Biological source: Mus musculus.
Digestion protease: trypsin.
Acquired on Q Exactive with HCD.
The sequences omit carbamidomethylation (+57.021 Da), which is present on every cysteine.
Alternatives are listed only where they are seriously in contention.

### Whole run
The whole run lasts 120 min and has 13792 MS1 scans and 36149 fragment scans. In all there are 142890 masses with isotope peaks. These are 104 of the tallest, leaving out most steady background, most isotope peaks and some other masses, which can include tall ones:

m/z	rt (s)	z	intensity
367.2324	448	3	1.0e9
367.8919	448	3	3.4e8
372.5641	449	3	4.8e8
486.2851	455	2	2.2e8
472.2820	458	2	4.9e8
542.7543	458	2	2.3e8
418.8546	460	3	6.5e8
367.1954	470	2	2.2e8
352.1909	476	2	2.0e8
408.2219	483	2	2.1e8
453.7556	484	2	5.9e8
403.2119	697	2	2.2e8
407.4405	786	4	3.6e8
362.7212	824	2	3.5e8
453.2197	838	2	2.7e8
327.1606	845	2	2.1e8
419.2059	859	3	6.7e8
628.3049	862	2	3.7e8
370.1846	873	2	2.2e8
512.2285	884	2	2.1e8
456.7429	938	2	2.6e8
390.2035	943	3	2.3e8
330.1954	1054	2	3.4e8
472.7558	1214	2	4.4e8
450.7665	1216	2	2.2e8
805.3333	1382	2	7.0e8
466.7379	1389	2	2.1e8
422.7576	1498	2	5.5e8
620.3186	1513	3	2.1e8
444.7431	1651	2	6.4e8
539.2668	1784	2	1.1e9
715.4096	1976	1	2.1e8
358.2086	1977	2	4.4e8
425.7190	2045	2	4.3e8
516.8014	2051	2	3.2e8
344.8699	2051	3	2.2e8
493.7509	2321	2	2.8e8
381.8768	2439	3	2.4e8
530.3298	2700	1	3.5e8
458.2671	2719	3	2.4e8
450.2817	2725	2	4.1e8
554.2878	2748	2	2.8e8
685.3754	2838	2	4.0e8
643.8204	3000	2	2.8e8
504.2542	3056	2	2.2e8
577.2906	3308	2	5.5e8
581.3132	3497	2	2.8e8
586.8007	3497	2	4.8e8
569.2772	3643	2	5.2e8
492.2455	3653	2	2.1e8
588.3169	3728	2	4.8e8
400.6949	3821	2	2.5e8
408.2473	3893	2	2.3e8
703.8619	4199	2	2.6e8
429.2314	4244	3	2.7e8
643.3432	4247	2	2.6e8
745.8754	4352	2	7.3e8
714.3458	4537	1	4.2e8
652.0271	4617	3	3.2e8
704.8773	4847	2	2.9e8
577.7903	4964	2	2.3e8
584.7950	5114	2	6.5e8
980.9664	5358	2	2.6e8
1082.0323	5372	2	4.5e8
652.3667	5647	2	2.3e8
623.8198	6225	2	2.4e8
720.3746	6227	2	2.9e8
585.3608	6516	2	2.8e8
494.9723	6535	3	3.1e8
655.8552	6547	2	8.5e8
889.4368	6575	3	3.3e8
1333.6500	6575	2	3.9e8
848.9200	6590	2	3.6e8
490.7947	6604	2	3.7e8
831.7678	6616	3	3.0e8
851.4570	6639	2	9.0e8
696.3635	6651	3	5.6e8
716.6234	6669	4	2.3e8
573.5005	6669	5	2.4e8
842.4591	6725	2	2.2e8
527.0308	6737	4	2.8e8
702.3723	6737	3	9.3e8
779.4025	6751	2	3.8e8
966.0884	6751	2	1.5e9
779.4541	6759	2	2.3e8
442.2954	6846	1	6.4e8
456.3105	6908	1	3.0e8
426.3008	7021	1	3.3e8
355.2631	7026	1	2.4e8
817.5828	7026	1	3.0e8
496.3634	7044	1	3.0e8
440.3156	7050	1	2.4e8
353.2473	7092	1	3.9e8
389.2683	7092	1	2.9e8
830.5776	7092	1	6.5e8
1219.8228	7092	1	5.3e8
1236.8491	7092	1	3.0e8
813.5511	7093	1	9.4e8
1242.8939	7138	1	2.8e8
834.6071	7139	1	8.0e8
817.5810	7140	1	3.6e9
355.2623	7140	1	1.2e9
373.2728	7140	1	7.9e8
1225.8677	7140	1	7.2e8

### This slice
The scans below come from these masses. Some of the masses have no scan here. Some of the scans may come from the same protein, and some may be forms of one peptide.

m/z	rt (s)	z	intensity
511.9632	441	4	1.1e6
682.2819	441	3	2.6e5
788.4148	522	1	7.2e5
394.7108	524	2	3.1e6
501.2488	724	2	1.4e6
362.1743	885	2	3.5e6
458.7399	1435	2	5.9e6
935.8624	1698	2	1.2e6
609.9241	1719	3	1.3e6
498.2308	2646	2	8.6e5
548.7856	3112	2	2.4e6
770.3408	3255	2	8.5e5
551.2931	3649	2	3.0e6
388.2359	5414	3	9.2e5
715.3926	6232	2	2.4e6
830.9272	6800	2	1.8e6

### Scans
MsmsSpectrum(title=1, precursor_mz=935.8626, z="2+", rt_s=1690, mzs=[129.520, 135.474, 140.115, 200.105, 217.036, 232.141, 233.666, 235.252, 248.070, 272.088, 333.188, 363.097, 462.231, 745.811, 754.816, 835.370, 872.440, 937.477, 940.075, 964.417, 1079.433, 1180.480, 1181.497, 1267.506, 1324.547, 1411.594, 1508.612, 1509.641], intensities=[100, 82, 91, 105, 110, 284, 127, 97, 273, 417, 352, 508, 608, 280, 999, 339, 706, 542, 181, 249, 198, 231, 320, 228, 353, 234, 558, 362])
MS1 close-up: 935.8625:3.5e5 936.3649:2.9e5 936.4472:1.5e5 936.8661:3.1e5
Candidate sequences:
1. SCDPSGSTDECNVETGR: 99%
Source protein: a variant or close relative of Laminin subunit gamma-1 (Lamc1, P02468)
Labelled peaks: 232.14 is y2+, 248.07 is b2+, 333.19 is y3+, 363.10 is b3+, 462.23 is y4+, 745.81 is y14-H2O++, 754.82 is y14++, 835.37 is y7+, 964.42 is y8+, 1079.43 is y9+, 1180.48 is y10+, 1267.51 is y11+, 1324.55 is y12+, 1411.59 is y13+, 1508.61 is y14+

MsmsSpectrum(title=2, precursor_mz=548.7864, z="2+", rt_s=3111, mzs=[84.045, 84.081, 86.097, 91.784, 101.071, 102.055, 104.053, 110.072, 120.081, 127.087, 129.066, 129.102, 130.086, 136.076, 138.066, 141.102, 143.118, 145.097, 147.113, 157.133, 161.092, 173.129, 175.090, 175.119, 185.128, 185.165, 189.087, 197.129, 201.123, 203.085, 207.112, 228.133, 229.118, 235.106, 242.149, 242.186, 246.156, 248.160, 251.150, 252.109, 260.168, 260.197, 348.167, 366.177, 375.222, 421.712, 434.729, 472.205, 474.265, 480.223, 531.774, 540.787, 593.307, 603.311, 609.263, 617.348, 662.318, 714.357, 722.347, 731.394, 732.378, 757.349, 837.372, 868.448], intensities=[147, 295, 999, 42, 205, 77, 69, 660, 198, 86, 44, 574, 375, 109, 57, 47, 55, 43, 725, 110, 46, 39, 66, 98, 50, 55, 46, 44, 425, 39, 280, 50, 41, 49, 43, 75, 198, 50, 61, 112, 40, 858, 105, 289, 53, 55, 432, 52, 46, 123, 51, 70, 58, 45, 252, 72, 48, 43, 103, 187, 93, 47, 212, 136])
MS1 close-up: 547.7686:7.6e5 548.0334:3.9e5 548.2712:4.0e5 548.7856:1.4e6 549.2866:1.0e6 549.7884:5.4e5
Candidate sequences:
1. DIHNLEDIK: 99%
Source protein: Laminin subunit gamma-1 (Lamc1, P02468)
Labelled peaks: 84.05 is E-H2O immonium, 84.08 is K-NH3 immonium, 86.10 is L/I immonium, 102.06 is E immonium, 110.07 is H immonium, 129.10 is y1-H2O+, 130.09 is y1-NH3+, 147.11 is y1+, 201.12 is a2+, 228.13 is int NL, 229.12 is b2+, 242.19 is y2-H2O+, 251.15 is int IH, 252.11 is int HN, 260.20 is y2+, 348.17 is b3-H2O+, 366.18 is b3+, 375.22 is y3+, 434.73 is y7++, 472.21 is int NLED, 480.22 is b4+, 593.31 is b5+, 617.35 is y5+, 722.35 is b6+, 731.39 is y6+, 837.37 is b7+, 868.45 is y7+

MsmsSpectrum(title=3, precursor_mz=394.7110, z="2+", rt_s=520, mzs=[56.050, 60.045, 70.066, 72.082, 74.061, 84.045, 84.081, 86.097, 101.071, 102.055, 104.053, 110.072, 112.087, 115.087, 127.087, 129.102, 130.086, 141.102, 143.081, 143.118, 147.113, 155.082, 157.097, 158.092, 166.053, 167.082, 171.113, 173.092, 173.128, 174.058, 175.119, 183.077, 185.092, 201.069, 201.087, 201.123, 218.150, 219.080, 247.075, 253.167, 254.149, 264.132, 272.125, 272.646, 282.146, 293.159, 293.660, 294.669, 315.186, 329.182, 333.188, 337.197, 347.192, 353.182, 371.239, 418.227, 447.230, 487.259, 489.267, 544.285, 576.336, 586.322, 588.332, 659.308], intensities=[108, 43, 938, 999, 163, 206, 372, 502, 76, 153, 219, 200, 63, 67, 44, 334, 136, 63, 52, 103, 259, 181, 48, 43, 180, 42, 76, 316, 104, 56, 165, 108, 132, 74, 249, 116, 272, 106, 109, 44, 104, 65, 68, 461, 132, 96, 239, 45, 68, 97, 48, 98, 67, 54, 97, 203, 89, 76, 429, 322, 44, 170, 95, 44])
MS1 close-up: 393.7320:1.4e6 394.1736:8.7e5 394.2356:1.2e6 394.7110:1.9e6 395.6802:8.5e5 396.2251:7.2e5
Candidate sequences:
1. EAVAAEAK: 99%
Source protein: High mobility group nucleosome-binding domain-containing protein 5 (Hmgn5, Q9JL35)
Labelled peaks: 72.08 is V immonium, 84.05 is E-H2O immonium, 84.08 is K-NH3 immonium, 102.06 is a1+, 129.10 is y1-H2O+, 130.09 is y1-NH3+, 147.11 is y1+, 173.09 is a2+, 183.08 is b2-H2O+, 201.09 is b2+, 201.12 is y2-NH3+, 218.15 is y2+, 272.13 is int AAE, 282.15 is b3-H2O+, 294.67 is y6++, 329.18 is y3-H2O+, 347.19 is y3+, 353.18 is b4-H2O+, 418.23 is y4+, 489.27 is y5+, 588.33 is y6+
Probable second peptide in the scan: MDPNTGR, 2+, precursor 395.68. Ions: 175.12 is y1+, 247.08 is b2+, 333.19 is y3+, 447.23 is y4+, 544.29 is y5+, 659.31 is y6+

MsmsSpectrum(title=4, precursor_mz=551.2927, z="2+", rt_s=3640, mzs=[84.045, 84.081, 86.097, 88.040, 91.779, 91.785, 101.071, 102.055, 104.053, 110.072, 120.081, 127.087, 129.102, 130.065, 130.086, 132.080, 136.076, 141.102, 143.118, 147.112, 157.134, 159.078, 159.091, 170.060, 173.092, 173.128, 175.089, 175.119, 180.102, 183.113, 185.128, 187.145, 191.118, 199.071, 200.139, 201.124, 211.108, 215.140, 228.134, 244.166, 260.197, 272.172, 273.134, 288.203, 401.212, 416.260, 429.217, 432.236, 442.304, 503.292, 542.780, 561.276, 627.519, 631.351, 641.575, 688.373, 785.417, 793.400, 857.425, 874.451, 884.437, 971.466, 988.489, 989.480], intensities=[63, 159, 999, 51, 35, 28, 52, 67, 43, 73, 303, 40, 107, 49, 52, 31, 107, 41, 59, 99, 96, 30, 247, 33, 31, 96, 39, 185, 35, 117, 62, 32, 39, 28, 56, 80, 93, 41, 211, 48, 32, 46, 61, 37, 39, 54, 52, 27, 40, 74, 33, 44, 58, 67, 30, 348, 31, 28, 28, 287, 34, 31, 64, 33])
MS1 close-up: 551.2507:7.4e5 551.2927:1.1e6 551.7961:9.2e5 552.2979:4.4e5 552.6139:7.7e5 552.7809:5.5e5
Candidate sequences:
1. INWGQSQLR: 99%
Source protein: Vacuolar ATPase assembly protein VMA22 (Vma22, Q8VE99)
Labelled peaks: 84.05 is Q-NH3 immonium, 86.10 is L/I immonium, 101.07 is Q immonium, 159.09 is W immonium, 175.12 is y1+, 200.14 is a2+, 211.11 is b2-NH3+, 228.13 is b2+, 288.20 is y2+, 416.26 is y3+, 429.22 is y7-NH3++, 503.29 is y4+, 542.78 is precursor-NH3++, 631.35 is y5+, 688.37 is y6+, 857.43 is y7-NH3+, 874.45 is y7+, 971.47 is y8-NH3+, 988.49 is y8+

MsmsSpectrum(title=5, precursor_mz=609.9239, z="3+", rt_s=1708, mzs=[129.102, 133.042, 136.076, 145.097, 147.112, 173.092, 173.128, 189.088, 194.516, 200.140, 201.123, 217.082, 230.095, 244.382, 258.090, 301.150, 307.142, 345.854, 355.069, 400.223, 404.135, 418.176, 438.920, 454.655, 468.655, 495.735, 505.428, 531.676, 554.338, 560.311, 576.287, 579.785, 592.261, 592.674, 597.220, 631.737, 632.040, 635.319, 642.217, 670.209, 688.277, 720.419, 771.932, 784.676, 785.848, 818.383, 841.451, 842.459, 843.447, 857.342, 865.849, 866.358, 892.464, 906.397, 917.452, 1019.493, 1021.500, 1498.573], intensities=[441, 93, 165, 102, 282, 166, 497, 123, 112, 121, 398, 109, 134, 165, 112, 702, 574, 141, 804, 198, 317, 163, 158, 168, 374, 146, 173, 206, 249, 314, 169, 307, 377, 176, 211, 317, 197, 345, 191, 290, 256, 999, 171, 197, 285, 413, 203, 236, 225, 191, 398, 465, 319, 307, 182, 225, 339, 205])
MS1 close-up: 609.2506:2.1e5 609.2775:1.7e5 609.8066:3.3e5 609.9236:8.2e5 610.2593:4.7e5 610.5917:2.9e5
Candidate sequences:
1. PCDCHHEGSLSLQCK: 99%
Source protein: Laminin subunit gamma-1 (Lamc1, P02468)
Labelled peaks: 129.10 is y1-H2O+, 133.04 is C(cam) immonium, 147.11 is y1+, 230.10 is a2+, 258.09 is b2+, 307.14 is y2+, 404.14 is b6++, 418.18 is y3-NH3+, 468.66 is b7++, 531.68 is b9-H2O++, 579.79 is y10++, 597.22 is b10++, 631.74 is b11-H2O++, 635.32 is y5+, 670.21 is b5+, 688.28 is b12-H2O++, 785.85 is y13++, 857.34 is y14-NH3++, 865.85 is y14++, 892.46 is y8+, 1021.50 is y9+

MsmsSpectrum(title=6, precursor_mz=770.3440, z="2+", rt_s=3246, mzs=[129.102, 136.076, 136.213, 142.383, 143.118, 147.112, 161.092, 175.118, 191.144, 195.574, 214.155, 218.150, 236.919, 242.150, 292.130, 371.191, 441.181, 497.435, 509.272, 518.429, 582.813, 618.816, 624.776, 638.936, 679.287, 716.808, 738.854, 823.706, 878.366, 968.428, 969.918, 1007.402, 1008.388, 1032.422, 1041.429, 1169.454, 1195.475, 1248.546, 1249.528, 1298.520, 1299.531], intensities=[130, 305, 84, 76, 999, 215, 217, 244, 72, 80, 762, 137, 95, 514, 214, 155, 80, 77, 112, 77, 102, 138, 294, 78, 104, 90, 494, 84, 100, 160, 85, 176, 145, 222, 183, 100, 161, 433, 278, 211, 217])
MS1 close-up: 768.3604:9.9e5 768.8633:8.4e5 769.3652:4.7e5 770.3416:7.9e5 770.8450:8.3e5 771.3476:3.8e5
Candidate sequences: none found

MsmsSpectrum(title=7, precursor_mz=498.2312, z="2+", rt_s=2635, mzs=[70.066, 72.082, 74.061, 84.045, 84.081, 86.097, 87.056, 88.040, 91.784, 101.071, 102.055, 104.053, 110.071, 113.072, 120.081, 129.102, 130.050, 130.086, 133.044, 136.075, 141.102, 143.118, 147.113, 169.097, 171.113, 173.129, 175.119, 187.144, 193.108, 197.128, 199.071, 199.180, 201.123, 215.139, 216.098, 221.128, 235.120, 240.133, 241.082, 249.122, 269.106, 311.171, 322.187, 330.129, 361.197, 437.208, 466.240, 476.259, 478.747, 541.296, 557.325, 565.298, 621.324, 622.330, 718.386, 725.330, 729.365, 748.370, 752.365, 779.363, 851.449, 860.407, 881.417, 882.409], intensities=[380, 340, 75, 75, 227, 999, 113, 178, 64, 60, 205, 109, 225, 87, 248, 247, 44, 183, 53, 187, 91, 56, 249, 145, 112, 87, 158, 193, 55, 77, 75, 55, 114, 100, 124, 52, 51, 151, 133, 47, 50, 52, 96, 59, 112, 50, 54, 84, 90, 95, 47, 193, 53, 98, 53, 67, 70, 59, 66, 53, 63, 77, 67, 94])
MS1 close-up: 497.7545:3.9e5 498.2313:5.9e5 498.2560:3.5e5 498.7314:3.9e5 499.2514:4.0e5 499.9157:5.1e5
Candidate sequences:
1. NEMDVM(+15.99)IK: 85%
2. NEM(+15.99)DVMIK: 10%
The peaks do not settle the modification site.
Source protein: Inositol monophosphatase 1 (Impa1, O55023)
Labelled peaks (first sequence): 72.08 is V immonium, 84.05 is E-H2O immonium, 84.08 is K-NH3 immonium, 86.10 is L/I immonium, 87.06 is a1+, 88.04 is D immonium, 102.06 is E immonium, 104.05 is M immonium, 129.10 is y1-H2O+, 130.09 is y1-NH3+, 147.11 is y1+, 216.10 is a2+, 311.17 is y5++, 557.33 is y5-CH4SO+, 621.32 is y5+, 752.37 is y6+, 881.42 is y7+

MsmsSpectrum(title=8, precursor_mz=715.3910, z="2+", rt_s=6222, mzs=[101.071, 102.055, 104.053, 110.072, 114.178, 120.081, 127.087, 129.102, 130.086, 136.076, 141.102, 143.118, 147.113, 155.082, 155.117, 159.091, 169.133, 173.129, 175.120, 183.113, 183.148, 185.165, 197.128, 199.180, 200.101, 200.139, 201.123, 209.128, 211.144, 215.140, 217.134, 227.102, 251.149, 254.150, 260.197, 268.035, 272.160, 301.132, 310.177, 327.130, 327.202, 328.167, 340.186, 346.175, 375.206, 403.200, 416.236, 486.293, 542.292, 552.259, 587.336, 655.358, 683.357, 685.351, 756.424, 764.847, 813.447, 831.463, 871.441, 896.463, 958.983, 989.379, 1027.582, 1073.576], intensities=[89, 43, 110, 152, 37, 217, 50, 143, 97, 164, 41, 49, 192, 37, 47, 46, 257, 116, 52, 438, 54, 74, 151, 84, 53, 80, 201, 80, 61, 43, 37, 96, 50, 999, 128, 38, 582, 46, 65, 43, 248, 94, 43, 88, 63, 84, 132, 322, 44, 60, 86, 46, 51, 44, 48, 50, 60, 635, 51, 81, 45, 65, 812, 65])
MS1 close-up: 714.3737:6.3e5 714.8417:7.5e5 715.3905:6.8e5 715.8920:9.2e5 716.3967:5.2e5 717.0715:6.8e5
Candidate sequences:
1. LSAMPVPFTPELK: 99%
Source protein: High mobility group nucleosome-binding domain-containing protein 5 (Hmgn5, Q9JL35)
Labelled peaks: 102.06 is E immonium, 104.05 is M immonium, 120.08 is F immonium, 129.10 is y1-H2O+, 130.09 is y1-NH3+, 147.11 is y1+, 169.13 is int PV-CO, 173.13 is a2+, 183.11 is b2-H2O+, 197.13 is int PV, 201.12 is b2+, 227.10 is int PE, 254.15 is b3-H2O+, 260.20 is y2+, 272.16 is b3+, 328.17 is int MPV, 340.19 is int PEL, 346.18 is int PFT, 375.21 is a4+, 403.20 is b4+, 416.24 is y7++, 486.29 is y4+, 587.34 is y5+, 685.35 is int PFTPEL, 813.45 is y7-H2O+, 831.46 is y7+, 1027.58 is y9+

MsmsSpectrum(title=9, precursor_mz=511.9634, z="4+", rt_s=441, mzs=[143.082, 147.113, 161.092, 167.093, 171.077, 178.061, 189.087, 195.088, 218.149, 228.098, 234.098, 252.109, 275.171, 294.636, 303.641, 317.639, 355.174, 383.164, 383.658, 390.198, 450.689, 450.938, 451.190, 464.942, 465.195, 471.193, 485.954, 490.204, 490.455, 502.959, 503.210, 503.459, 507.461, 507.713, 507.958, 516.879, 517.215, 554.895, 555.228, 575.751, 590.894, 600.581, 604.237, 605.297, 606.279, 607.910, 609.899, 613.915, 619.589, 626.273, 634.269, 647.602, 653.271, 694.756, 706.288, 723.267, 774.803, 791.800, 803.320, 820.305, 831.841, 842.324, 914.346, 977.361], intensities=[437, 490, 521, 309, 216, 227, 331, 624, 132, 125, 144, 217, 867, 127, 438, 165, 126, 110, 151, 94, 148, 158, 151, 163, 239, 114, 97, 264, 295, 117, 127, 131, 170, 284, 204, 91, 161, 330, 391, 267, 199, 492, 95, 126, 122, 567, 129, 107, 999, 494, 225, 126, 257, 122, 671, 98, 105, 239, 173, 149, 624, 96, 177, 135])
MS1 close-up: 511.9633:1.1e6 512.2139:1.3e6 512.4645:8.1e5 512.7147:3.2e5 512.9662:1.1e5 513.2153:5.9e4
Candidate sequences:
1. STGHGGHCTNCRDNTDGAK: 99%
Source protein: Laminin subunit gamma-1 (Lamc1, P02468)
Labelled peaks: 147.11 is y1+, 161.09 is a2+, 167.09 is int GH-CO, 171.08 is b2-H2O+, 189.09 is b2+, 195.09 is int GH, 218.15 is y2+, 228.10 is b3-H2O+, 252.11 is int GHG, 275.17 is y3+, 294.64 is y6-NH3++, 317.64 is b7++, 355.17 is a4+, 383.16 is b4+, 390.20 is y4+, 450.69 is y16++++, 450.94 is y16++++ iso1, 451.19 is y16++++ iso2, 464.94 is y17++++, 465.20 is y17++++ iso1, 471.19 is y12+++, 490.20 is y18++++, 490.46 is y18++++ iso1, 507.46 is precursor-H2O++++, 507.71 is precursor-NH3++++, 516.88 is y13+++, 517.22 is y13+++ iso1, 554.90 is y15+++, 555.23 is y15+++ iso1, 575.75 is y10++, 590.89 is b16+++, 600.58 is y16+++, 609.90 is b17+++, 619.59 is y17+++, 626.27 is y11++, 634.27 is b7+, 653.27 is y18+++, 706.29 is y12++, 803.32 is y14++, 831.84 is y15++, 914.35 is b17++

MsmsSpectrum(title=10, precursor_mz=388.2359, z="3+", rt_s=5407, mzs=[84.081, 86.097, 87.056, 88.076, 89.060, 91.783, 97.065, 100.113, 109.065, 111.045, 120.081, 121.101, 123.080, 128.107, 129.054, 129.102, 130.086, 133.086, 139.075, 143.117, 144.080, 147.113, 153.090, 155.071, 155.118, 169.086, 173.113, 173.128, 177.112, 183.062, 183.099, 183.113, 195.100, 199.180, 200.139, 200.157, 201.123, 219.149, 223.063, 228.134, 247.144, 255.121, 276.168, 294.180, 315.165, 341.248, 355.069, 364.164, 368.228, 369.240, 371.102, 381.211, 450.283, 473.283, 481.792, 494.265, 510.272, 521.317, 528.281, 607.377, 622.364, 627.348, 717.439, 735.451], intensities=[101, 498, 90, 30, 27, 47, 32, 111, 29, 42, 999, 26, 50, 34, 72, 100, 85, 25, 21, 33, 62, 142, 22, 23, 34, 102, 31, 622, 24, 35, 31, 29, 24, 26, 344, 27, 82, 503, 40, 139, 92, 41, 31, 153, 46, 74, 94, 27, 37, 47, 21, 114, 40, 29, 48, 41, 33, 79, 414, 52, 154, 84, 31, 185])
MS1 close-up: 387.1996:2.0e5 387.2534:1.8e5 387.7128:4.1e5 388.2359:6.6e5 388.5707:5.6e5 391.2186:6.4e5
Candidate sequences:
1. SLNILTAFRK: 95%
Source protein: Endoplasmic reticulum resident protein 29 (Erp29, P57759)
Labelled peaks: 84.08 is K-NH3 immonium, 86.10 is L/I immonium, 87.06 is N immonium, 120.08 is F immonium, 129.10 is y1-H2O+, 130.09 is y1-NH3+, 147.11 is y1+, 173.13 is a2+, 183.11 is b2-H2O+, 200.14 is int LN-CO, 201.12 is b2+, 228.13 is int LN, 315.17 is b3+, 368.23 is y6++, 450.28 is y3+, 473.28 is y8-NH3++, 481.79 is y8++, 521.32 is y4+, 622.36 is y5+, 717.44 is y6-H2O+, 735.45 is y6+

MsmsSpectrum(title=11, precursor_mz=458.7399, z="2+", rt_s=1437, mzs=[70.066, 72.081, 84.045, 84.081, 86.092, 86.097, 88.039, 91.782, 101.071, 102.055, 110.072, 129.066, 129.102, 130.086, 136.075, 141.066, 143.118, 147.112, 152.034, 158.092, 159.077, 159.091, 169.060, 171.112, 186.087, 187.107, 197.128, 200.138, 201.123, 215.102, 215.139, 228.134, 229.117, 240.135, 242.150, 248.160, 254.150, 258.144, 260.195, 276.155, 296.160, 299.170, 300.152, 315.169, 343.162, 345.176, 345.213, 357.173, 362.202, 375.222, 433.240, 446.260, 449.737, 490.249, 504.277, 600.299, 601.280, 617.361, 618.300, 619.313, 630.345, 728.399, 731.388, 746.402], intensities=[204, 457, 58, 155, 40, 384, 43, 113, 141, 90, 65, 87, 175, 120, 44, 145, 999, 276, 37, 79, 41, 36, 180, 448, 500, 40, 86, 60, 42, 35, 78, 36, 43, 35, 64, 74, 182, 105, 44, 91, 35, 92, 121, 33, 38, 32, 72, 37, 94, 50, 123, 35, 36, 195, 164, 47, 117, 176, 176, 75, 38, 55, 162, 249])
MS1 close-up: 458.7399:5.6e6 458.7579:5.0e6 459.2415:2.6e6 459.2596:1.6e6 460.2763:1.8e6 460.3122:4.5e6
Candidate sequences:
1. ANIQDVEK: 99%
Source protein: High mobility group nucleosome-binding domain-containing protein 5 (Hmgn5, Q9JL35)
Labelled peaks: 72.08 is V immonium, 84.05 is E-H2O immonium, 84.08 is K-NH3 immonium, 86.10 is L/I immonium, 88.04 is D immonium, 101.07 is Q immonium, 102.06 is E immonium, 129.10 is y1-H2O+, 130.09 is y1-NH3+, 147.11 is y1+, 158.09 is a2+, 169.06 is b2-NH3+, 186.09 is b2+, 258.14 is y2-H2O+, 276.16 is y2+, 299.17 is b3+, 343.16 is int QDV, 357.17 is int IQD, 375.22 is y3+, 449.74 is precursor-H2O++, 490.25 is y4+, 600.30 is y5-H2O+, 601.28 is y5-NH3+, 731.39 is y6+
Probable second peptide in the scan: AVELAANTK, 2+, precursor 458.76. Ions: 171.11 is b2+, 248.16 is y2+, 300.15 is b3+, 362.20 is y3+, 433.24 is y4+, 504.28 is y5+, 617.36 is y6+, 746.40 is y7+

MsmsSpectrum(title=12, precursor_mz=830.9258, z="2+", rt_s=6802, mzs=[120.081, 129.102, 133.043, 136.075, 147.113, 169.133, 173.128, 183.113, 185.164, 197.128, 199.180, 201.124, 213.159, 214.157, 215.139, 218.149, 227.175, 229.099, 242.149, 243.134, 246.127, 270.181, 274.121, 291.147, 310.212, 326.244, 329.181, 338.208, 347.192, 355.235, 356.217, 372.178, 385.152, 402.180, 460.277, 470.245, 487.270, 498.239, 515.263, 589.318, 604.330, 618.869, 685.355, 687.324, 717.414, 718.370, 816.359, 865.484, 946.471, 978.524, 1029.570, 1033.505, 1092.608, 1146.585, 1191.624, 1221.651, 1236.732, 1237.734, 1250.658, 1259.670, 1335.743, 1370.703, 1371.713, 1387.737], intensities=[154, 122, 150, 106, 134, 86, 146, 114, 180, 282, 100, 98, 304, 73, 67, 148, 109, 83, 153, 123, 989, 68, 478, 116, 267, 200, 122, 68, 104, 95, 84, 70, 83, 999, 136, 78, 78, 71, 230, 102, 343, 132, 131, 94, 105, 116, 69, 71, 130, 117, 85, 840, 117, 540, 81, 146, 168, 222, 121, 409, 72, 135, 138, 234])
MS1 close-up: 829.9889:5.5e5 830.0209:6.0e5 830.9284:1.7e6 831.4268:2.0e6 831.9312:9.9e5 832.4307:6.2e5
Candidate sequences:
1. CLQLLSDLEELEAK: 99%
Source protein: Vacuolar ATPase assembly protein VMA22 (Vma22, Q8VE99)
Labelled peaks: 129.10 is y1-H2O+, 133.04 is a1+, 147.11 is y1+, 199.18 is int LL-CO, 201.12 is y2-NH3+, 214.16 is int LQ-CO, 215.14 is int LE-CO, 218.15 is y2+, 227.18 is int LL, 242.15 is int LQ, 243.13 is int LE, 246.13 is a2+, 274.12 is b2+, 329.18 is y3-H2O+, 347.19 is y3+, 355.24 is int LQL, 372.18 is int LEE, 385.15 is b3-NH3+, 402.18 is b3+, 460.28 is y4+, 487.27 is a4+, 498.24 is b4-NH3+, 515.26 is b4+, 589.32 is y5+, 946.47 is y8+, 1033.51 is y9+, 1146.59 is y10+, 1259.67 is y11+, 1370.70 is y12-NH3+, 1371.71 is y12-NH3+ iso1, 1387.74 is y12+
Probable second peptide in the scan: LVLLELNFLPTTGTK, 2+, precursor 829.99. Ions: 213.16 is b2+, 326.24 is b3+, 604.33 is y6+, 717.41 is y7+, 978.52 is y9+

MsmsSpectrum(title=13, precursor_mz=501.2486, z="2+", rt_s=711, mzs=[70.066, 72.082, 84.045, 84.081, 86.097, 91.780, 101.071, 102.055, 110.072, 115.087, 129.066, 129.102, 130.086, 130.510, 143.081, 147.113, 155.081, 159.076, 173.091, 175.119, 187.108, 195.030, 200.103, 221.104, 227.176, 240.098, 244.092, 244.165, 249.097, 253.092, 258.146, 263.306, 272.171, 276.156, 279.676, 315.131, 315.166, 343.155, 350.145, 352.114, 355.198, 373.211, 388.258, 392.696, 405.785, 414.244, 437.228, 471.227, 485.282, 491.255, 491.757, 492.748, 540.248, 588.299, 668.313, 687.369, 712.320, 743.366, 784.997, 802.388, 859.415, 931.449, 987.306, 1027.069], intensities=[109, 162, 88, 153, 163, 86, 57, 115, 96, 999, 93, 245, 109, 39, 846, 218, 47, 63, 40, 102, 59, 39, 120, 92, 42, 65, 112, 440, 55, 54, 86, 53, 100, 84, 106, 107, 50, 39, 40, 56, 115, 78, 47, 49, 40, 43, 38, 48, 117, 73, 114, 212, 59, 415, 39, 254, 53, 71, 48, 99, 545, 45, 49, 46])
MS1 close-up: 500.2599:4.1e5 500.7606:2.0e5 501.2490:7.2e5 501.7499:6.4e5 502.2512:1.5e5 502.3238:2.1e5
Candidate sequences:
1. AAGDVSQEPK: 99%
Source protein: High mobility group nucleosome-binding domain-containing protein 5 (Hmgn5, Q9JL35)
Labelled peaks: 70.07 is P immonium, 72.08 is V immonium, 84.05 is E-H2O immonium, 84.08 is K-NH3 immonium, 101.07 is Q immonium, 102.06 is E immonium, 115.09 is a2+, 129.07 is int AG, 129.10 is y1-H2O+, 130.09 is y1-NH3+, 143.08 is b2+, 147.11 is y1+, 187.11 is int VS, 200.10 is b3+, 244.09 is int AGD, 244.17 is y2+, 315.13 is b4+, 315.17 is int VSQ, 355.20 is y3-H2O+, 373.21 is y3+, 392.70 is y7-H2O++, 588.30 is y5+, 687.37 is y6+, 802.39 is y7+, 859.42 is y8+

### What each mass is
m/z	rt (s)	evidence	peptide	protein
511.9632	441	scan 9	STGHGGHCTNCRDNTDGAK	Lamc1
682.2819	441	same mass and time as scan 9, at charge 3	STGHGGHCTNCRDNTDGAK	Lamc1
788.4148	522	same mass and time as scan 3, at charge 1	EAVAAEAK	Hmgn5
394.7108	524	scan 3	EAVAAEAK	Hmgn5
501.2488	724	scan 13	AAGDVSQEPK	Hmgn5
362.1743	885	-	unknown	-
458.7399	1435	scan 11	ANIQDVEK	Hmgn5
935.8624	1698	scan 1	SCDPSGSTDECNVETGR	a variant or close relative of Lamc1
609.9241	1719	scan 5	PCDCHHEGSLSLQCK	Lamc1
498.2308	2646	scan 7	NEMDVM(+15.99)IK (site uncertain)	Impa1
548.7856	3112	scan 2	DIHNLEDIK	Lamc1
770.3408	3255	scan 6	unknown	-
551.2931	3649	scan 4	INWGQSQLR	Vma22
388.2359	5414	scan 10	SLNILTAFRK	Erp29
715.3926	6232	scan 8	LSAMPVPFTPELK	Hmgn5
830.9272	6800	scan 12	CLQLLSDLEELEAK	Vma22

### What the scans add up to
- Scans 1, 2, 5 and 9: 4 peptides of Laminin subunit gamma-1 (Lamc1, P02468) or of its close relatives.
- Scans 3, 8, 11 and 13: 4 peptides of High mobility group nucleosome-binding domain-containing protein 5 (Hmgn5, Q9JL35). These scans cover residues 6-15, 21-33, 114-121 and 127-134 of its 406 residues.
- Scans 4 and 12: 2 peptides of Vacuolar ATPase assembly protein VMA22 (Vma22, Q8VE99). These scans cover residues 14-27 and 158-166 of its 180 residues.